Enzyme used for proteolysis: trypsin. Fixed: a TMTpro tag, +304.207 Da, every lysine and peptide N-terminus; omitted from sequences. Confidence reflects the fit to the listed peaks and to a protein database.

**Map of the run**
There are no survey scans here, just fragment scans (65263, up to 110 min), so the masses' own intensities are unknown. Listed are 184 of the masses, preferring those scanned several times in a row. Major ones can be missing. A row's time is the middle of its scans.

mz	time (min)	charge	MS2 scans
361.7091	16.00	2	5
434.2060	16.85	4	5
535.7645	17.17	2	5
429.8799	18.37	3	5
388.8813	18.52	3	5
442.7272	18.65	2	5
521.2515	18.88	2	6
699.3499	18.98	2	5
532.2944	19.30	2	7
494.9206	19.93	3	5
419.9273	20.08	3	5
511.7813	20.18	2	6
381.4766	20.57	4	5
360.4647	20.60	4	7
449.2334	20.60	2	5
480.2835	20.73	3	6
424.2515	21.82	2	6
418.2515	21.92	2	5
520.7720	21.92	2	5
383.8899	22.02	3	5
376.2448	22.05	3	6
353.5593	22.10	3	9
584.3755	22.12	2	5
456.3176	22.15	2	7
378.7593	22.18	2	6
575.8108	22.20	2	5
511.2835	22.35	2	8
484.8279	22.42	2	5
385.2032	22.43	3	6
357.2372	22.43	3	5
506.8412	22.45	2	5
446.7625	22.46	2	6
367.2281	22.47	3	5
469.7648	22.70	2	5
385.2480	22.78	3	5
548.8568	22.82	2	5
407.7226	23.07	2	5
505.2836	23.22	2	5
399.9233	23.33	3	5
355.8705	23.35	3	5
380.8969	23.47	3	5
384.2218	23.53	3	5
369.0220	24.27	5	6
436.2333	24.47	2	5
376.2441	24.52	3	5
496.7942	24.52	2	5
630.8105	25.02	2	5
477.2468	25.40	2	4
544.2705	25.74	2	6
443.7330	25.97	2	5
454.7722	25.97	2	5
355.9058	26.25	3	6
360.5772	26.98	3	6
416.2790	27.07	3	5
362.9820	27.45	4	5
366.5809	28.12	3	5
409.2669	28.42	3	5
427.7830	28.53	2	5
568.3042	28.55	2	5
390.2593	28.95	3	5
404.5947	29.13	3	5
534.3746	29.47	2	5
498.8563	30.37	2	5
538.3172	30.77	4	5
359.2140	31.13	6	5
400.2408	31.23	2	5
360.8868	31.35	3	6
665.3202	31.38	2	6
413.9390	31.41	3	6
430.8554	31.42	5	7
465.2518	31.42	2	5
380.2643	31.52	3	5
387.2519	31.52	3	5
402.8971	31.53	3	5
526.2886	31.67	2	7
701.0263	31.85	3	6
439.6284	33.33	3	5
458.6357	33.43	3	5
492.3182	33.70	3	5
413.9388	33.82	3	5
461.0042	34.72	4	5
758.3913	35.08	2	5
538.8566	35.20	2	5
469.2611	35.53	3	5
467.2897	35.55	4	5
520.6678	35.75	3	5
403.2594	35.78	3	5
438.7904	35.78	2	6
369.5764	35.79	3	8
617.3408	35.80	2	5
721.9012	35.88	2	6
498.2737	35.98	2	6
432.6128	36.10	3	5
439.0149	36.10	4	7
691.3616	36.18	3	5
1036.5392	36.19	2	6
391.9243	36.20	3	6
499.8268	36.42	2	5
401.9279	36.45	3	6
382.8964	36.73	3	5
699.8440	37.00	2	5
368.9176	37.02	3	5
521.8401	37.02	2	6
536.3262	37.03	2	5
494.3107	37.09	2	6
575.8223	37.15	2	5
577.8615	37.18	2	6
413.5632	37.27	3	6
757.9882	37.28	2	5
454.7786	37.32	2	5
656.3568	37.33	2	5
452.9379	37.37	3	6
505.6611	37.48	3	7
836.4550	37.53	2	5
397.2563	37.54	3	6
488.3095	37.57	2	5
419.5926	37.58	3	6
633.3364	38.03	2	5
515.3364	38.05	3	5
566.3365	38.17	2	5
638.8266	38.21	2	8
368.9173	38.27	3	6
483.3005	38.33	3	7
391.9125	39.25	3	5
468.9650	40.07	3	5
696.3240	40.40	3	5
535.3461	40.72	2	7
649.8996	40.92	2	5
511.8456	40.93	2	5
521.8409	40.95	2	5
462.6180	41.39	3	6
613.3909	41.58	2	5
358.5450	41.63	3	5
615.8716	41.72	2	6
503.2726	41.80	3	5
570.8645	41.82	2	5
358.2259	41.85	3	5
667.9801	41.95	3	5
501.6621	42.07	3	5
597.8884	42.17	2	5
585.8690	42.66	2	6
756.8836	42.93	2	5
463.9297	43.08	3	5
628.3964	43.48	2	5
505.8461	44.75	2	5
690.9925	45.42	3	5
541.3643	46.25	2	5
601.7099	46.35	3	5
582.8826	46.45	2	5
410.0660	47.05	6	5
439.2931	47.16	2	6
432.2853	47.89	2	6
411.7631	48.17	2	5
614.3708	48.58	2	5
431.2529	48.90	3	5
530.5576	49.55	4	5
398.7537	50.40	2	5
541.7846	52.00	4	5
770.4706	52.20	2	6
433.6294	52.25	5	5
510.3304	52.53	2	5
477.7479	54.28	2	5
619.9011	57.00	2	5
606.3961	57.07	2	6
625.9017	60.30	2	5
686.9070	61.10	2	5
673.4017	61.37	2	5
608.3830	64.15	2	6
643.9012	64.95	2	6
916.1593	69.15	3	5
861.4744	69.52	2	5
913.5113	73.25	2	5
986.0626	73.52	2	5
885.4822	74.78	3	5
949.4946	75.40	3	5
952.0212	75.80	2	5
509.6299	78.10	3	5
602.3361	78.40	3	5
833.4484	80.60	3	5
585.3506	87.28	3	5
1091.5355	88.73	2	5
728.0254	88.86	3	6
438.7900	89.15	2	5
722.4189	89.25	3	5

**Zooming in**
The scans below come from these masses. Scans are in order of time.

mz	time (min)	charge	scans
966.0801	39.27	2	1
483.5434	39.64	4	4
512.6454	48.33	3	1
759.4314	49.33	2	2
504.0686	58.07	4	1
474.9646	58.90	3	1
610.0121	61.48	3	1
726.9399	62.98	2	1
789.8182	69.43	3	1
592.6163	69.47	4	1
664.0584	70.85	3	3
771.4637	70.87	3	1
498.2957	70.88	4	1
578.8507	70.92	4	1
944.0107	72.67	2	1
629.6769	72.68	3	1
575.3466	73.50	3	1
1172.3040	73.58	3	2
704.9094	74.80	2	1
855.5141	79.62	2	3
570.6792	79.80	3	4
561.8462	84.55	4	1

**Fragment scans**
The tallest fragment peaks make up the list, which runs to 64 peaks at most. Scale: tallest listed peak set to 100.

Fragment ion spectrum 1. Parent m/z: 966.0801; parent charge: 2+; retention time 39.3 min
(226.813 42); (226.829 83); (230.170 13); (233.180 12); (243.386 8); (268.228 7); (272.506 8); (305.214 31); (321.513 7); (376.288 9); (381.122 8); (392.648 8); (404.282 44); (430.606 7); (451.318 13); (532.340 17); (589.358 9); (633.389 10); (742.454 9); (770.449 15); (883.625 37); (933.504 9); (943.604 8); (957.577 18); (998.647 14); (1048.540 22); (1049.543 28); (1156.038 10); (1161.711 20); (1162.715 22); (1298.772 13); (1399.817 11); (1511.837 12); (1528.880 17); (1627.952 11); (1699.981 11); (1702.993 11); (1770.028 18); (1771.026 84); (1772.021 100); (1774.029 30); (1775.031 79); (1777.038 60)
Ion assignments:
m/z 404.282: b1
m/z 883.625: y2
m/z 305.214: tag ion
m/z 1049.543: b6 13C
m/z 1048.540: b6
m/z 1162.715: y4 13C
m/z 1161.711: y4
m/z 957.577: prec-NH3 2+
m/z 532.340: b2
m/z 770.449: b4
m/z 998.647: y3
m/z 1298.772: y5
m/z 451.318: y1
m/z 1399.817: y6
m/z 633.389: b3
m/z 742.454: a4
m/z 376.288: a1
m/z 933.504: b5
Leading candidate: VQTHYDKK [99%]

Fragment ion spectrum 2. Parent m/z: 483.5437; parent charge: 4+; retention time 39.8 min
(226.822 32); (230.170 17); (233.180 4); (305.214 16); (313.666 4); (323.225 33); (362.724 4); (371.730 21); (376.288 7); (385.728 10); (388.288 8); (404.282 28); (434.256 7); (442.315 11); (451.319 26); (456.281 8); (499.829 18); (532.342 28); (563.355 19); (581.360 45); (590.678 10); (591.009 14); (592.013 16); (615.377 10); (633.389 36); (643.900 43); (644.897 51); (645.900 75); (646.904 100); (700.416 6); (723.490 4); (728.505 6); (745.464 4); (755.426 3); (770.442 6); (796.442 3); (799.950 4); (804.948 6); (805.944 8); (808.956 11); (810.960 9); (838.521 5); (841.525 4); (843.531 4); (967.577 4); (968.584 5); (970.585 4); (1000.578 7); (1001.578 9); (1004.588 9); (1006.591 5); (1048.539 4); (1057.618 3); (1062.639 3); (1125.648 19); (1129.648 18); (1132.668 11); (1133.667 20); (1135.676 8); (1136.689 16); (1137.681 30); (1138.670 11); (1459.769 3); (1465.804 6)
Same neutral mass as scan 1, at another charge. The peaks in common include that scan's b1, b2, b3, b4, b6 and y1.
Ion assignments:
m/z 581.360: y4 2+
m/z 633.389: b3
m/z 532.342: b2
m/z 404.282: b1
m/z 451.319: y1
m/z 499.829: y3 2+
m/z 305.214: tag ion
m/z 442.315: y2 2+
m/z 385.728: b4 2+
m/z 615.377: b3-H2O
m/z 376.288: a1
m/z 700.416: y6 2+
m/z 770.442: b4
m/z 1048.539: b6
Leading candidate: VQTHYDKK [99%]

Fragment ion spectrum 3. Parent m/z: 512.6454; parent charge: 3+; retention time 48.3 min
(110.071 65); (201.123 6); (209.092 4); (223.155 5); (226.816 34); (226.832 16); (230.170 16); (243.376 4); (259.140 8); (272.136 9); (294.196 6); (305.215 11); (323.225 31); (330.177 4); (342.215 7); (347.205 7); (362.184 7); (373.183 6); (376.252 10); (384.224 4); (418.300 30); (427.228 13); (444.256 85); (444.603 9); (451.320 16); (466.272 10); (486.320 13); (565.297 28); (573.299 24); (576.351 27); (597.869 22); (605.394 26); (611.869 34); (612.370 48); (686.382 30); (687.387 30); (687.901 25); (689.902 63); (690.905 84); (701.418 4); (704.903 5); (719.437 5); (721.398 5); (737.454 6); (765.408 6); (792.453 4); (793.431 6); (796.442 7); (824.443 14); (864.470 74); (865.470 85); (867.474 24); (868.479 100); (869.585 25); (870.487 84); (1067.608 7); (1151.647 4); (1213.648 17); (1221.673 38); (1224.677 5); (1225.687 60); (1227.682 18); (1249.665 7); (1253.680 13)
Ion assignments:
m/z 565.297: b2
m/z 605.394: y3
m/z 451.320: y1
m/z 486.320: y6 2+
m/z 305.215: tag ion
m/z 466.272: b5 2+
m/z 1067.608: b7-H2O
Leading candidate: MEPIRPGK [85%]

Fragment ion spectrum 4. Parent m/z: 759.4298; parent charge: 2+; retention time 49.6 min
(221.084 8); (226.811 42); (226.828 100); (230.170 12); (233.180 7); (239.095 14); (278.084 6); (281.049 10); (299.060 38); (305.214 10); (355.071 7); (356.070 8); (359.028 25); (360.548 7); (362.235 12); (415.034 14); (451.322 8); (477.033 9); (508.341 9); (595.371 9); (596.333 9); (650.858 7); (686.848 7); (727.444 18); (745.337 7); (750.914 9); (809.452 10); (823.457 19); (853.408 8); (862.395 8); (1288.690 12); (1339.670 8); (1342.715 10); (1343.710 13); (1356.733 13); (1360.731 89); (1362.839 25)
Ion assignments:
m/z 823.457: y5
m/z 362.235: b1
m/z 305.214: tag ion
m/z 809.452: b5
m/z 750.914: prec-NH3 2+
m/z 596.333: b3
m/z 508.341: y2
m/z 595.371: y3
m/z 451.322: y1
Leading candidate: GFSVNNSGK [90%]

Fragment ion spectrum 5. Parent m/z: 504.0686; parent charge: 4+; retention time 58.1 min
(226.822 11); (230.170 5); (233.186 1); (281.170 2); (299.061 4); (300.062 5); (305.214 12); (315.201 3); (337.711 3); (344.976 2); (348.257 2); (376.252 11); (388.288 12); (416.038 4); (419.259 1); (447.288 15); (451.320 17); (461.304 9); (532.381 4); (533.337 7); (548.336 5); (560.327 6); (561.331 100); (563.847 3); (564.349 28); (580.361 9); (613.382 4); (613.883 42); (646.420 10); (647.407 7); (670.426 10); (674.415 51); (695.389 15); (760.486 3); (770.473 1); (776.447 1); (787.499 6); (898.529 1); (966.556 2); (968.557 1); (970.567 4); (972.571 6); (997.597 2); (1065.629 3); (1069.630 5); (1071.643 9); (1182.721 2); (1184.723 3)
Ion assignments:
m/z 561.331: b3
m/z 674.415: b4
m/z 613.883: y5 2+
m/z 564.349: y4 2+
m/z 451.320: y1
m/z 447.288: b2
m/z 695.389: y3
m/z 305.214: tag ion
m/z 376.252: b1
m/z 670.426: y6 2+
m/z 646.420: a4
m/z 580.361: y2
m/z 533.337: a3
m/z 647.407: internal-VKD
m/z 787.499: b5
m/z 548.336: internal-KD
m/z 532.381: internal-VK
m/z 760.486: internal-IVKD
m/z 348.257: a1
m/z 776.447: internal-VKDE
m/z 770.473: b5-NH3
Leading candidate: AANIIVKDEK [99%]

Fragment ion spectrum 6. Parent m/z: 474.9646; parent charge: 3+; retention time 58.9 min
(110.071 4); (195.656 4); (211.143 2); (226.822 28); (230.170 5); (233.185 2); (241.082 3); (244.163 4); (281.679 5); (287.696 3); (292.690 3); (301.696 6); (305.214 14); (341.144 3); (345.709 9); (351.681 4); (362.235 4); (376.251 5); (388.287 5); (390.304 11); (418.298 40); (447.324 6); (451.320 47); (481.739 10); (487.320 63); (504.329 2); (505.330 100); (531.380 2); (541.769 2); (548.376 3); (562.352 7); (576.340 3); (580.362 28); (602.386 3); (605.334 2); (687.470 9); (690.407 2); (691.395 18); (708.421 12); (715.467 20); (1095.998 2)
Ion assignments:
m/z 505.330: b2
m/z 487.320: b2-H2O
m/z 451.320: y1
m/z 418.298: b1
m/z 580.362: y2
m/z 715.467: b4
m/z 691.395: y3-NH3
m/z 305.214: tag ion
m/z 708.421: y3
m/z 390.304: a1
m/z 345.709: y3-H2O 2+
m/z 687.470: a4
m/z 562.352: y2-H2O
m/z 281.679: y2-H2O 2+
m/z 602.386: b3
m/z 211.143: internal-PL
m/z 690.407: y3-H2O
Leading candidate: ISPLQEK [99%]

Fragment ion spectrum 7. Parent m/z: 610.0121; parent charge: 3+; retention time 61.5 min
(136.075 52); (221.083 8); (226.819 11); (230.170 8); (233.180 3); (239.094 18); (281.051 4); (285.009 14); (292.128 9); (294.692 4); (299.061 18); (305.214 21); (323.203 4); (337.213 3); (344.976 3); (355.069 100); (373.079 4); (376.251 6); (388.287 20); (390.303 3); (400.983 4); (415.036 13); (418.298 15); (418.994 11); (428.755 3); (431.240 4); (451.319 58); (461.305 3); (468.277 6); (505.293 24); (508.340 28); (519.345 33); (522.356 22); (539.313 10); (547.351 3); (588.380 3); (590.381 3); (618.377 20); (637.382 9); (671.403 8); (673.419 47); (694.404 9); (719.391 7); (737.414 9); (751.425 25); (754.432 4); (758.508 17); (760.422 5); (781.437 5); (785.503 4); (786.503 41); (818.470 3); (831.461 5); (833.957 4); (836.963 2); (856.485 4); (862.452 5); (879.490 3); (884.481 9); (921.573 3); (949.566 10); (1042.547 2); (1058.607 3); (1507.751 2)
Ion assignments:
m/z 451.319: y1
m/z 136.075: imm. Y
m/z 305.214: tag ion
m/z 539.313: b2
m/z 737.414: b4
m/z 884.481: b5
m/z 468.277: b1
m/z 831.461: y5
m/z 760.422: y4
m/z 294.692: y2 2+
m/z 856.485: a5
m/z 323.203: y3 2+
m/z 588.380: y2
Leading candidate: YAPTFIADGHK [99%]

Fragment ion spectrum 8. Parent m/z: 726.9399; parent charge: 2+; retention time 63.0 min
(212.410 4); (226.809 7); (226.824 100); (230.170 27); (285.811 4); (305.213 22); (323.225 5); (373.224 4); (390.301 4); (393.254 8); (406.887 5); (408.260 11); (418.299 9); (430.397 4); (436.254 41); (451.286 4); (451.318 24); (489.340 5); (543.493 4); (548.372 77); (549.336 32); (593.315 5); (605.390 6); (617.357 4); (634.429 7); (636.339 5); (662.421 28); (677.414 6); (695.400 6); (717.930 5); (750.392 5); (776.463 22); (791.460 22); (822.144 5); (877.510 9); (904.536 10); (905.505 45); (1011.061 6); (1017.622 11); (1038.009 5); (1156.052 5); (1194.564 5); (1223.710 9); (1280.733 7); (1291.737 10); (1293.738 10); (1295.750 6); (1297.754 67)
Ion assignments:
m/z 548.372: y2
m/z 905.505: b5
m/z 436.254: b1
m/z 549.336: b2
m/z 662.421: b3
m/z 451.318: y1
m/z 305.213: tag ion
m/z 776.463: b4
m/z 791.460: y4
m/z 408.260: a1
m/z 1017.622: y6
m/z 904.536: y5
m/z 877.510: a5
m/z 634.429: a3
m/z 677.414: y3
m/z 717.930: prec-H2O 2+
Leading candidate: MLINEPK [99%]

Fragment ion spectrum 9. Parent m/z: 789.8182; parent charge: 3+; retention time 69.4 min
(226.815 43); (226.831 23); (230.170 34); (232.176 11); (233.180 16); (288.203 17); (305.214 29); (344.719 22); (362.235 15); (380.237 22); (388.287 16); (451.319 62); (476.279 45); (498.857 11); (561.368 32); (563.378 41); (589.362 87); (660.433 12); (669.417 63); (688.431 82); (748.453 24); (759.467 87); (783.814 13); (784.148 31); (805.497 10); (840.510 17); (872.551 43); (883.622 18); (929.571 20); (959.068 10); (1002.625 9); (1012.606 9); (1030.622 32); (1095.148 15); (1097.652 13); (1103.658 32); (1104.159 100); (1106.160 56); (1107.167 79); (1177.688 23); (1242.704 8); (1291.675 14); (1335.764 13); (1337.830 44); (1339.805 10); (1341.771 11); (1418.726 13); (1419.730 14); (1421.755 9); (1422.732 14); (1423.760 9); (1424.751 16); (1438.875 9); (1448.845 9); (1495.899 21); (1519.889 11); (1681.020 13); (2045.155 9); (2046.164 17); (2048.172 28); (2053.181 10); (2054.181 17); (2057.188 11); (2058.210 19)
Ion assignments:
m/z 759.467: b5
m/z 589.362: b3
m/z 688.431: b4
m/z 669.417: y6 2+
m/z 451.319: y1
m/z 476.279: b2
m/z 1337.830: y6
m/z 872.551: b6
m/z 563.378: y4 2+
m/z 1030.622: b8
m/z 561.368: a3
m/z 784.148: prec-NH3 3+
m/z 305.214: tag ion
m/z 748.453: y8 2+
m/z 1495.899: y8
m/z 929.571: b7
m/z 883.622: y2
m/z 840.510: y10 2+
m/z 362.235: b1
m/z 783.814: prec-H2O 3+
m/z 660.433: a4
m/z 498.857: y3 2+
m/z 959.068: b13 2+
m/z 1438.875: y7
m/z 1012.606: b8-H2O
m/z 1002.625: a8
m/z 1242.704: b10
Leading candidate: GNIVALGTPDELKK [99%]

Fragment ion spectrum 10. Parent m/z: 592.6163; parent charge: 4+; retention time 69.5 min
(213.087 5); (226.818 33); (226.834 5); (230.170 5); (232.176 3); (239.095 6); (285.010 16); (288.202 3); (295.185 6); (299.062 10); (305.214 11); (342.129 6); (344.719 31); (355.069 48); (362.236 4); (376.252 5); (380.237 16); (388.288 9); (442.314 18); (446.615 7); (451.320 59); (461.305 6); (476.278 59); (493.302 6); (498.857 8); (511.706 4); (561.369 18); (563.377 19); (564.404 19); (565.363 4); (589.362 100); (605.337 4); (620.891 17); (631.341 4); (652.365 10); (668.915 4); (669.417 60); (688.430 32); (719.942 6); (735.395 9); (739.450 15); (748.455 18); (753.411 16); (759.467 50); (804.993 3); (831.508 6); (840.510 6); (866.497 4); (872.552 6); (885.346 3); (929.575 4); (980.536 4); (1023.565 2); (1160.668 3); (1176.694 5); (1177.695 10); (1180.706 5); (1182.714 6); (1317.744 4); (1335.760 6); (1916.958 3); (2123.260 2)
Same neutral mass as scan 9, at another charge and at about the same time. Shared peaks include that scan's b6, b7, y1, y3 2+, y4 2+, y6 2+, y8 2+ and y10 2+.
Ion assignments:
m/z 589.362: b3
m/z 669.417: y6 2+
m/z 451.320: y1
m/z 476.278: b2
m/z 759.467: b5
m/z 688.430: b4
m/z 563.377: y4 2+
m/z 748.455: y8 2+
m/z 561.369: a3
m/z 442.314: y2 2+
m/z 620.891: y5 2+
m/z 739.450: y8-H2O 2+
m/z 305.214: tag ion
m/z 498.857: y3 2+
m/z 446.615: y6 3+
m/z 342.129: internal-PDE
m/z 719.942: y7 2+
m/z 840.510: y10 2+
m/z 831.508: y10-H2O 2+
m/z 872.552: b6
m/z 213.087: internal-PD
m/z 362.236: b1
m/z 929.575: b7
m/z 804.993: y9 2+
Leading candidate: GNIVALGTPDELKK [99%]

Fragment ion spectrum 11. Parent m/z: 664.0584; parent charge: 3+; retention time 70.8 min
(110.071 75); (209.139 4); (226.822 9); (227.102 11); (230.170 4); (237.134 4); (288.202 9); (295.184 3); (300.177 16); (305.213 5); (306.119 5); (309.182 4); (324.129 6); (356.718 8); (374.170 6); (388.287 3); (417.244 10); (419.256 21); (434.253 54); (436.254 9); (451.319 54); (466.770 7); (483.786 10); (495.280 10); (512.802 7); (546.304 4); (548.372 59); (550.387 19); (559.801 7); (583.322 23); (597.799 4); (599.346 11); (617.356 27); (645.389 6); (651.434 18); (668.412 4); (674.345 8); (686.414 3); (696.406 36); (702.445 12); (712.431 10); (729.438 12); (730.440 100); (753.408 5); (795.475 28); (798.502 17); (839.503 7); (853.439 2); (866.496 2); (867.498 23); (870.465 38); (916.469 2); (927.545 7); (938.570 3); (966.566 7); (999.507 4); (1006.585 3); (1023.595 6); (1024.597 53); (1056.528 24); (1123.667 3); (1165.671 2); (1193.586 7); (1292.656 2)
Ion assignments:
m/z 730.440: b4
m/z 110.071: imm. H
m/z 434.253: b5 2+
m/z 451.319: y1
m/z 1024.597: y6
m/z 617.356: b3
m/z 867.498: b5
m/z 419.256: b1
m/z 550.387: y2
m/z 651.434: y3
m/z 798.502: y4
m/z 702.445: a4
m/z 227.102: internal-PE
m/z 599.346: b3-H2O
m/z 712.431: b4-H2O
m/z 483.786: b6 2+
m/z 966.566: b6
m/z 927.545: y5
m/z 839.503: a5
m/z 512.802: y6 2+
m/z 374.170: internal-PEF
m/z 305.213: tag ion
m/z 209.139: internal-HV-CO
m/z 237.134: internal-HV
m/z 1006.585: y6-H2O
m/z 1123.667: y7
m/z 938.570: a6
Leading candidate: NPTLHVPEFTVK [99%]
Another precursor seems to contribute: MFLVHGEPVAADELR/3 at m/z 663.36, with y2 288.202, y3 417.244, b2 583.322, y6 674.345, b3 696.406, b4 795.475, y8 870.465, y9 999.507, y10 1056.528, y11 1193.586, y12 1292.656

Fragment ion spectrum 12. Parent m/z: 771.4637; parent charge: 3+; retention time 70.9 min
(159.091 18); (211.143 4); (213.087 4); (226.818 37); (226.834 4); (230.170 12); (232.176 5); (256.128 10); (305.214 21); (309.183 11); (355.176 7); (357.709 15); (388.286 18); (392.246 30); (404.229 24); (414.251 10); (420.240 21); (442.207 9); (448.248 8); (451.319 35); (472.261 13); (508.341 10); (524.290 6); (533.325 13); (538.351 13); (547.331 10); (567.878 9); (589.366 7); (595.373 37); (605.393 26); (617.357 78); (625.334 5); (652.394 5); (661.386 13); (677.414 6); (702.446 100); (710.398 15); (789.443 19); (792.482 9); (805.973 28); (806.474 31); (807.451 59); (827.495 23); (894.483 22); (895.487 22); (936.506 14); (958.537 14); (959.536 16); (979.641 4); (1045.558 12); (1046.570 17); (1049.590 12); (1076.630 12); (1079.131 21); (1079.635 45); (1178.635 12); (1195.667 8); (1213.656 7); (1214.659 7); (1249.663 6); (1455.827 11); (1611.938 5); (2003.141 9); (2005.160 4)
Ion assignments:
m/z 702.446: y4
m/z 451.319: y1
m/z 806.474: b8 2+ 13C
m/z 392.246: a1
m/z 805.973: b8 2+
m/z 605.393: y3
m/z 305.214: tag ion
m/z 420.240: b1
m/z 789.443: b4
m/z 936.506: b5
m/z 661.386: b3
m/z 533.325: b2
m/z 1178.635: b7
m/z 1049.590: b6
m/z 508.341: y2
m/z 567.878: y5 2+
Leading candidate: DIQQFIEKPPGK [99%]

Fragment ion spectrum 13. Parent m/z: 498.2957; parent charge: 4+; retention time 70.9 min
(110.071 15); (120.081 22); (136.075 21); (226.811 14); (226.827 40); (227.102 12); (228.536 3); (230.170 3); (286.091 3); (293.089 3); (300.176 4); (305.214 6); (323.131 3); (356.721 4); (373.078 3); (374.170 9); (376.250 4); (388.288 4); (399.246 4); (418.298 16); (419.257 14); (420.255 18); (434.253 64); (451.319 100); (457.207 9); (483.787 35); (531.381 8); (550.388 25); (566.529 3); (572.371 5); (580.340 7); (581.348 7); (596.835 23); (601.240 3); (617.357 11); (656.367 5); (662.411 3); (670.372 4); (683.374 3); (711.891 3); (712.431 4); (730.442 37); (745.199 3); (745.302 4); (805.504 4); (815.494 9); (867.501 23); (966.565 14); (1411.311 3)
The same neutral mass as scan 11, at another charge and at about the same time. The peaks in common include scan 11's b3, b4, b5, b5 2+, b6, b6 2+, y1 and y2.
Ion assignments:
m/z 451.319: y1
m/z 434.253: b5 2+
m/z 730.442: b4
m/z 483.787: b6 2+
m/z 550.388: y2
m/z 596.835: b8 2+
m/z 867.501: b5
m/z 120.081: imm. F
m/z 110.071: imm. H
m/z 966.565: b6
m/z 419.257: b1
m/z 227.102: internal-PE
m/z 617.357: b3
m/z 374.170: internal-PEF
m/z 305.214: tag ion
m/z 670.372: b9 2+
m/z 712.431: b4-H2O
m/z 711.891: b10-H2O 2+
Leading candidate: NPTLHVPEFTVK [99%]

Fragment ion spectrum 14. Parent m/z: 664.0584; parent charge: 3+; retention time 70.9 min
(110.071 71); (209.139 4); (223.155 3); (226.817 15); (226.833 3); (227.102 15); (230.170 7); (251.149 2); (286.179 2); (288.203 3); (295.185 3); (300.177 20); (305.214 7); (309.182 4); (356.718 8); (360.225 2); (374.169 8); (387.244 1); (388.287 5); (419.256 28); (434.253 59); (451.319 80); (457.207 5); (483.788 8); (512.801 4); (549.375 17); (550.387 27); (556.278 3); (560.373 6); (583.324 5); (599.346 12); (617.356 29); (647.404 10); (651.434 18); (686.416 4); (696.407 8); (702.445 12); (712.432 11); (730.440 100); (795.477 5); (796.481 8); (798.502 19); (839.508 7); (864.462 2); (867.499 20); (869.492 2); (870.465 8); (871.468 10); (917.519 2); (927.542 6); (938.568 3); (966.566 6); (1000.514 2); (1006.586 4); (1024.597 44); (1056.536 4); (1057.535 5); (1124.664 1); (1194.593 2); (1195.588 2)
The same precursor as scan 11 and at about the same time. Shared peaks include scan 11's b6 2+, y1, y2, y3, y4, y5, y6 and y6 2+.
Ion assignments:
m/z 730.440: b4
m/z 451.319: y1
m/z 110.071: imm. H
m/z 434.253: b5 2+
m/z 1024.597: y6
m/z 617.356: b3
m/z 419.256: b1
m/z 550.387: y2
m/z 867.499: b5
m/z 798.502: y4
m/z 651.434: y3
m/z 227.102: internal-PE
m/z 599.346: b3-H2O
m/z 702.445: a4
m/z 712.432: b4-H2O
m/z 483.788: b6 2+
m/z 374.169: internal-PEF
m/z 305.214: tag ion
m/z 839.508: a5
m/z 966.566: b6
m/z 927.542: y5
m/z 512.801: y6 2+
m/z 1006.586: y6-H2O
m/z 223.155: internal-LH-CO
m/z 938.568: a6
m/z 251.149: internal-LH
Leading candidate: NPTLHVPEFTVK [99%]
Another precursor seems to contribute: MFLVHGEPVAADELR/3 at m/z 663.36, with y2 288.203, b2 583.324, b3 696.407, b4 795.477, y8 870.465, y10 1056.536

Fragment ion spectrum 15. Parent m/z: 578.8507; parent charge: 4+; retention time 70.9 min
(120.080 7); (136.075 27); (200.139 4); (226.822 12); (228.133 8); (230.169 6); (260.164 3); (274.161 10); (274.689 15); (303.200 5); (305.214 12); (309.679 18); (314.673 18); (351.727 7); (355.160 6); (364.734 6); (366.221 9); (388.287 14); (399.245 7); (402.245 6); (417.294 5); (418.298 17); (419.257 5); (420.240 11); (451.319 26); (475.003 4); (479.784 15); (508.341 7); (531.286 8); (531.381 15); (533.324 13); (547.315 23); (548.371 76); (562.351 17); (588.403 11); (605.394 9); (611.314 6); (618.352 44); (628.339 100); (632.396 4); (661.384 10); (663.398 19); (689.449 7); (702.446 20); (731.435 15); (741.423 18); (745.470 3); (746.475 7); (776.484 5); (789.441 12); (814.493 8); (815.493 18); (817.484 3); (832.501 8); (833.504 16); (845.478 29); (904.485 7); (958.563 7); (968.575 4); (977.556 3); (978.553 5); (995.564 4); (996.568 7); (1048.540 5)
Same neutral mass as scan 12, at another charge and at about the same time. The peaks in common include scan 12's b1, b2, b3, b4, y1, y2, y3 and y4.
Ion assignments:
m/z 451.319: y1
m/z 702.446: y4
m/z 533.324: b2
m/z 789.441: b4
m/z 305.214: tag ion
m/z 420.240: b1
m/z 661.384: b3
m/z 605.394: y3
m/z 508.341: y2
m/z 120.080: imm. F
m/z 351.727: y4 2+
m/z 303.200: y3 2+
m/z 632.396: y6 2+
Leading candidate: DIQQFIEKPPGK [99%]
Another precursor seems to contribute: NQALNLIDPK/3 at m/z 578.68, with b2 547.315, y2 548.371, b3 618.352, y3 663.398, b4 731.435, y4 776.484, b5 845.478, b6 958.563

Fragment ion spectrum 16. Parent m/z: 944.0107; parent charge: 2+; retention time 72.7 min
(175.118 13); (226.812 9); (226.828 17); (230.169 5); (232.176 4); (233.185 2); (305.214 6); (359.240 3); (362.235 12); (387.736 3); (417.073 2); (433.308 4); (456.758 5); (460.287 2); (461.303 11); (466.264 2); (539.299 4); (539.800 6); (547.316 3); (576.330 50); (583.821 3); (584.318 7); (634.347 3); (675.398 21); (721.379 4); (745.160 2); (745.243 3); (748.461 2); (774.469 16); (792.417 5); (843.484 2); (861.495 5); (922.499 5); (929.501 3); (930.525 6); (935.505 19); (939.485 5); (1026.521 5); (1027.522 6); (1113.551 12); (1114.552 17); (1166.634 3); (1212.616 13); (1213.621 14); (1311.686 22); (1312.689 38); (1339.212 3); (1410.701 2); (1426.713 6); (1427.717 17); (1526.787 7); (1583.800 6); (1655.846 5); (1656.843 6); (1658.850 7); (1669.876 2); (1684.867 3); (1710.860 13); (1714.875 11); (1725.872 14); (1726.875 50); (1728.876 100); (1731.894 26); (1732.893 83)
Ion assignments:
m/z 576.330: b3
m/z 1311.686: y13
m/z 675.398: b4
m/z 935.505: prec-NH3 2+
m/z 1427.717: b12
m/z 1114.552: y11 13C
m/z 774.469: b5
m/z 1213.621: y12 13C
m/z 1212.616: y12
m/z 175.118: y1
m/z 1113.551: y11
m/z 362.235: b1
m/z 461.303: b2
m/z 1426.713: y14
m/z 305.214: tag ion
m/z 930.525: b7-H2O
m/z 1027.522: y10 13C
m/z 939.485: y9
m/z 861.495: b6
m/z 792.417: y8
m/z 1026.521: y10
m/z 433.308: a2
m/z 721.379: y7
m/z 547.316: y5
m/z 634.347: y6
m/z 359.240: y3
m/z 1166.634: b9
m/z 843.484: b6-H2O
m/z 460.287: y4
Leading candidate: GVDVVSSFASSSTLAR [99%]

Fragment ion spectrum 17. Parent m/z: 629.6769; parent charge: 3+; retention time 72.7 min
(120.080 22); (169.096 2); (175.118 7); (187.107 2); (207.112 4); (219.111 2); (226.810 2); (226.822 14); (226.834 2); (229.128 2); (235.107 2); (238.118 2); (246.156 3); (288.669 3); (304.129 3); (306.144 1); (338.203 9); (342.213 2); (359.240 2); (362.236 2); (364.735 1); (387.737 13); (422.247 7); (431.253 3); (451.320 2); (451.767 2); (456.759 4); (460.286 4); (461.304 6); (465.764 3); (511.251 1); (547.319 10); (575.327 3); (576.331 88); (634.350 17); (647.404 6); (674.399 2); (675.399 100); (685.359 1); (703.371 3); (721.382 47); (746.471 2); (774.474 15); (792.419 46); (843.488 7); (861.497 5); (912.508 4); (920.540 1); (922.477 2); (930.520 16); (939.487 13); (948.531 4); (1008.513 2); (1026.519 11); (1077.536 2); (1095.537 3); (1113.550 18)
Same neutral mass as scan 16, in a different charge state and at about the same time. The peaks in common include scan 16's y4, y5, y6, y7, y8, y9, y10 and y11.
Ion assignments:
m/z 675.399: b4
m/z 576.331: b3
m/z 721.382: y7
m/z 792.419: y8
m/z 120.080: imm. F
m/z 1113.550: y11
m/z 634.350: y6
m/z 930.520: b7-H2O
m/z 939.487: y9
m/z 1026.519: y10
m/z 547.319: y5
m/z 175.118: y1
m/z 843.488: b6-H2O
m/z 461.304: b2
m/z 647.404: a4
m/z 861.497: b6
m/z 460.286: y4
m/z 207.112: internal-SF-CO
m/z 948.531: b7
m/z 246.156: y2
m/z 1095.537: y11-H2O
m/z 703.371: y7-H2O
m/z 235.107: internal-SF
m/z 229.128: y2-NH3
m/z 359.240: y3
m/z 362.236: b1
m/z 1008.513: y10-H2O
m/z 219.111: internal-FA
m/z 169.096: internal-VS-H2O
m/z 342.213: y3-NH3
m/z 187.107: internal-VS
m/z 306.144: internal-SFA
m/z 920.540: a7
Leading candidate: GVDVVSSFASSSTLAR [99%]

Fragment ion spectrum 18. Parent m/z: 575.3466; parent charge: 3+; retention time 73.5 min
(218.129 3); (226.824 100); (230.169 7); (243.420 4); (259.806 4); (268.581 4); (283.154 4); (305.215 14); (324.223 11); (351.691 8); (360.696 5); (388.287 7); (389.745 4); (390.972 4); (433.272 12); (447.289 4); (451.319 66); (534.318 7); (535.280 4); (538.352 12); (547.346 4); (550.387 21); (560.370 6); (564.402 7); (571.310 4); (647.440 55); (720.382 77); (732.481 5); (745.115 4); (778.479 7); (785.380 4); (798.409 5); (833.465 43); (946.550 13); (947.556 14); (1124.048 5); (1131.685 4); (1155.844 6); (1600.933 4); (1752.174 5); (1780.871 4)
Ion assignments:
m/z 720.382: b4
m/z 451.319: y1
m/z 647.440: y3
m/z 833.465: b5
m/z 550.387: y2
m/z 947.556: b6 13C
m/z 305.215: tag ion
m/z 946.550: b6
m/z 433.272: b1
m/z 324.223: y3 2+
m/z 534.318: b2
m/z 778.479: y4
m/z 389.745: y4 2+
Leading candidate: QTADILMPVK [99%]

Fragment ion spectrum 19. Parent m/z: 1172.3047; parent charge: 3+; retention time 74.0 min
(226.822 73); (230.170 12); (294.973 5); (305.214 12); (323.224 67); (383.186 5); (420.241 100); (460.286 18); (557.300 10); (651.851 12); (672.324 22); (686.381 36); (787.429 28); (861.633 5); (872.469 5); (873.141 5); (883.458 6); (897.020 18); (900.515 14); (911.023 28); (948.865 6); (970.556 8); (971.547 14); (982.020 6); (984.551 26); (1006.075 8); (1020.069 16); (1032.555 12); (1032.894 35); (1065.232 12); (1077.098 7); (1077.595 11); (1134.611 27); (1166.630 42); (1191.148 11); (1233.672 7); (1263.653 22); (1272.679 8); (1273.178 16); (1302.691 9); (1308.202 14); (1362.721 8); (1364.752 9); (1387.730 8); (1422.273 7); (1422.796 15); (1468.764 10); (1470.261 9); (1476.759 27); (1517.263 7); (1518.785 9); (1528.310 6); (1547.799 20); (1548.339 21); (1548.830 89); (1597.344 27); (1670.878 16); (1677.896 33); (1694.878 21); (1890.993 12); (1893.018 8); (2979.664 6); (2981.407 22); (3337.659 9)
Ion assignments: none
Leading candidate: unknown

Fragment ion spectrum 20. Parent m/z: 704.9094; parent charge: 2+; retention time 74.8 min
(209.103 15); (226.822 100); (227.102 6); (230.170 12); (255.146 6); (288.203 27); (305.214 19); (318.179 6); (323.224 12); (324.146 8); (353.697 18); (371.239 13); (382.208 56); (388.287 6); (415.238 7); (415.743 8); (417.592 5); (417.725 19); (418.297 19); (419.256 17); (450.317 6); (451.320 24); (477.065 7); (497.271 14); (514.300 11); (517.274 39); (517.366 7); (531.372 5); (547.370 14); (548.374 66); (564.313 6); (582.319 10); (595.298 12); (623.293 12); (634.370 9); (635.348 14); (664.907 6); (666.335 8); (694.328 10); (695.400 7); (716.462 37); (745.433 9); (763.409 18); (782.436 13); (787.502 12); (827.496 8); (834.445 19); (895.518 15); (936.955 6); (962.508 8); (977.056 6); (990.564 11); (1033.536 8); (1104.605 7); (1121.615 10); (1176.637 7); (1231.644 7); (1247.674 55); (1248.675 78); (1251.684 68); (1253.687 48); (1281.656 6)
Ion assignments:
m/z 288.203: y2
m/z 305.214: tag ion
m/z 419.256: b1
m/z 895.518: b5
m/z 497.271: y4-NH3
m/z 782.436: b4
m/z 514.300: y4
m/z 990.564: y8
m/z 1121.615: b7
m/z 582.319: b2
m/z 827.496: y7
m/z 695.400: b3
m/z 564.313: b2-H2O
Leading candidate: NYISLPELR [90%]

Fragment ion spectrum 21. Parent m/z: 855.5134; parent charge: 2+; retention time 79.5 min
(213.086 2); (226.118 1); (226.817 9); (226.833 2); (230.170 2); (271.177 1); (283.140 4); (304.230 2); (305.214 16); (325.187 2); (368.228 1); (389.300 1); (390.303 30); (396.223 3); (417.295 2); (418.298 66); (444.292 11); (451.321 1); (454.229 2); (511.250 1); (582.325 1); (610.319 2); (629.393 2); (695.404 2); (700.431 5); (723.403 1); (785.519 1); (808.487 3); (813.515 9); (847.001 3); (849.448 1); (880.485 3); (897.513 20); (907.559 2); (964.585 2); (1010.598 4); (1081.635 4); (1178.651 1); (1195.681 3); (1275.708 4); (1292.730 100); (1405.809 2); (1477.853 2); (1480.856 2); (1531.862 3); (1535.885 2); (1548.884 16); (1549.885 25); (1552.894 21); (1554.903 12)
Ion assignments:
m/z 1292.730: y12
m/z 418.298: b1
m/z 390.303: a1
m/z 897.513: y8
m/z 305.214: tag ion
m/z 444.292: y4
m/z 813.515: b5
m/z 700.431: b4
m/z 1275.708: y12-NH3
m/z 1010.598: y9
m/z 1081.635: y10
m/z 283.140: internal-PNA
m/z 396.223: internal-PNAL
m/z 847.001: prec-NH3 2+
m/z 880.485: y8-NH3
m/z 1195.681: y11
m/z 610.319: internal-PQVEGV
m/z 629.393: b3
m/z 1405.809: b11-NH3
m/z 454.229: internal-PQVE
m/z 325.187: internal-PQV
m/z 226.118: internal-PQ
m/z 271.177: y2-NH3
m/z 511.250: internal-PQVEG
m/z 1178.651: y11-NH3
m/z 785.519: a5
Leading candidate: IPNALPQVEGVIR [99%]

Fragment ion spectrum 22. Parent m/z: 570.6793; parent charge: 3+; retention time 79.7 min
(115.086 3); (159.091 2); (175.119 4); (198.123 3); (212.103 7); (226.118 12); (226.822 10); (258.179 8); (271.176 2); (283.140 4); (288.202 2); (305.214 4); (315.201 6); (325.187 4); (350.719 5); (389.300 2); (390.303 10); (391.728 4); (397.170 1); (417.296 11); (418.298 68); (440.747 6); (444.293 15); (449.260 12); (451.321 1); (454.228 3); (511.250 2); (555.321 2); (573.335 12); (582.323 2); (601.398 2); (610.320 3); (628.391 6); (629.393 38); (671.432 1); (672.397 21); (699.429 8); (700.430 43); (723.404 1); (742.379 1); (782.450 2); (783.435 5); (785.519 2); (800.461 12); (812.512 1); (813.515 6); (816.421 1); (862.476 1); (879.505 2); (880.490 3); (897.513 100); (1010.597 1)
Same neutral mass as scan 21, in a different charge state and at about the same time. Shared peaks include that scan's b1, b3, b4, b5, y4, y8 and y9.
Ion assignments:
m/z 897.513: y8
m/z 418.298: b1
m/z 700.430: b4
m/z 629.393: b3
m/z 672.397: y6
m/z 444.293: y4
m/z 449.260: y8 2+
m/z 573.335: y5
m/z 800.461: y7
m/z 226.118: internal-PQ
m/z 390.303: a1
m/z 212.103: internal-PN
m/z 813.515: b5
m/z 440.747: y8-NH3 2+
m/z 783.435: y7-NH3
m/z 325.187: internal-PQV
m/z 305.214: tag ion
m/z 175.119: y1
m/z 283.140: internal-PNA
m/z 391.728: y7-H2O 2+
m/z 880.490: y8-NH3
m/z 610.320: internal-PQVEGV
m/z 454.228: internal-PQVE
m/z 198.123: internal-PQ-CO
m/z 785.519: a5
m/z 271.176: y2-NH3
m/z 782.450: y7-H2O
m/z 879.505: y8-H2O
m/z 511.250: internal-PQVEG
m/z 555.321: y5-H2O
m/z 288.202: y2
m/z 601.398: a3
m/z 1010.597: y9
Leading candidate: IPNALPQVEGVIR [99%]

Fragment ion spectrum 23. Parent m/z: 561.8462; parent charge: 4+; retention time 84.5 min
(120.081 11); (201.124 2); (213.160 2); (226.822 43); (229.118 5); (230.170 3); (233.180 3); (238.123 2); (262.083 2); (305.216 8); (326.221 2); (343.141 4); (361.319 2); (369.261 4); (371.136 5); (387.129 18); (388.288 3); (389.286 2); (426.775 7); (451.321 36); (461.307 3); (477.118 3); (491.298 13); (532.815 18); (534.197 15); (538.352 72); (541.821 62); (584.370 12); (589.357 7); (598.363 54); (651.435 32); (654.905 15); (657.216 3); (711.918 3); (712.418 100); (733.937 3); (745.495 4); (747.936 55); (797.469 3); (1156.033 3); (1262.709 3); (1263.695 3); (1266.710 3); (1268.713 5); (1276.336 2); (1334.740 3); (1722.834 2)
Ion assignments:
m/z 712.418: b7 2+
m/z 538.352: y2
m/z 541.821: b4 2+
m/z 747.936: b8 2+
m/z 598.363: b5 2+
m/z 451.321: y1
m/z 651.435: y3
m/z 532.815: b4-H2O 2+
m/z 654.905: b6 2+
m/z 491.298: b3 2+
m/z 305.216: tag ion
m/z 426.775: b2 2+
m/z 589.357: b5-H2O 2+
m/z 229.118: internal-LD
m/z 369.261: b1 2+
m/z 797.469: b9 2+
m/z 326.221: y3 2+
m/z 201.124: internal-LS
m/z 213.160: internal-VL
Leading candidate: KDETILDAVLSK [99%]

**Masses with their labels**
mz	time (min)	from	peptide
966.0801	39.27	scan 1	VQTHYDKK
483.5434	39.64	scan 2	VQTHYDKK
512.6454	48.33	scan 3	MEPIRPGK
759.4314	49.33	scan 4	GFSVNNSGK
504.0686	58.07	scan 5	AANIIVKDEK
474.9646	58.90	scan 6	ISPLQEK
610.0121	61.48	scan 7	YAPTFIADGHK
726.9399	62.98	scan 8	MLINEPK
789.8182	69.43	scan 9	GNIVALGTPDELKK
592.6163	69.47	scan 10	GNIVALGTPDELKK
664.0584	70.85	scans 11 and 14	NPTLHVPEFTVK
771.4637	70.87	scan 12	DIQQFIEKPPGK
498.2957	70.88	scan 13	NPTLHVPEFTVK
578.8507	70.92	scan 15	DIQQFIEKPPGK
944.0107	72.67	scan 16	GVDVVSSFASSSTLAR
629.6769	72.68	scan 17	GVDVVSSFASSSTLAR
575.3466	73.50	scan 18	QTADILMPVK
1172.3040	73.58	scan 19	unknown
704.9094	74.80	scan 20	NYISLPELR
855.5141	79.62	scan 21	IPNALPQVEGVIR
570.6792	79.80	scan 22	IPNALPQVEGVIR
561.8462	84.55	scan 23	KDETILDAVLSK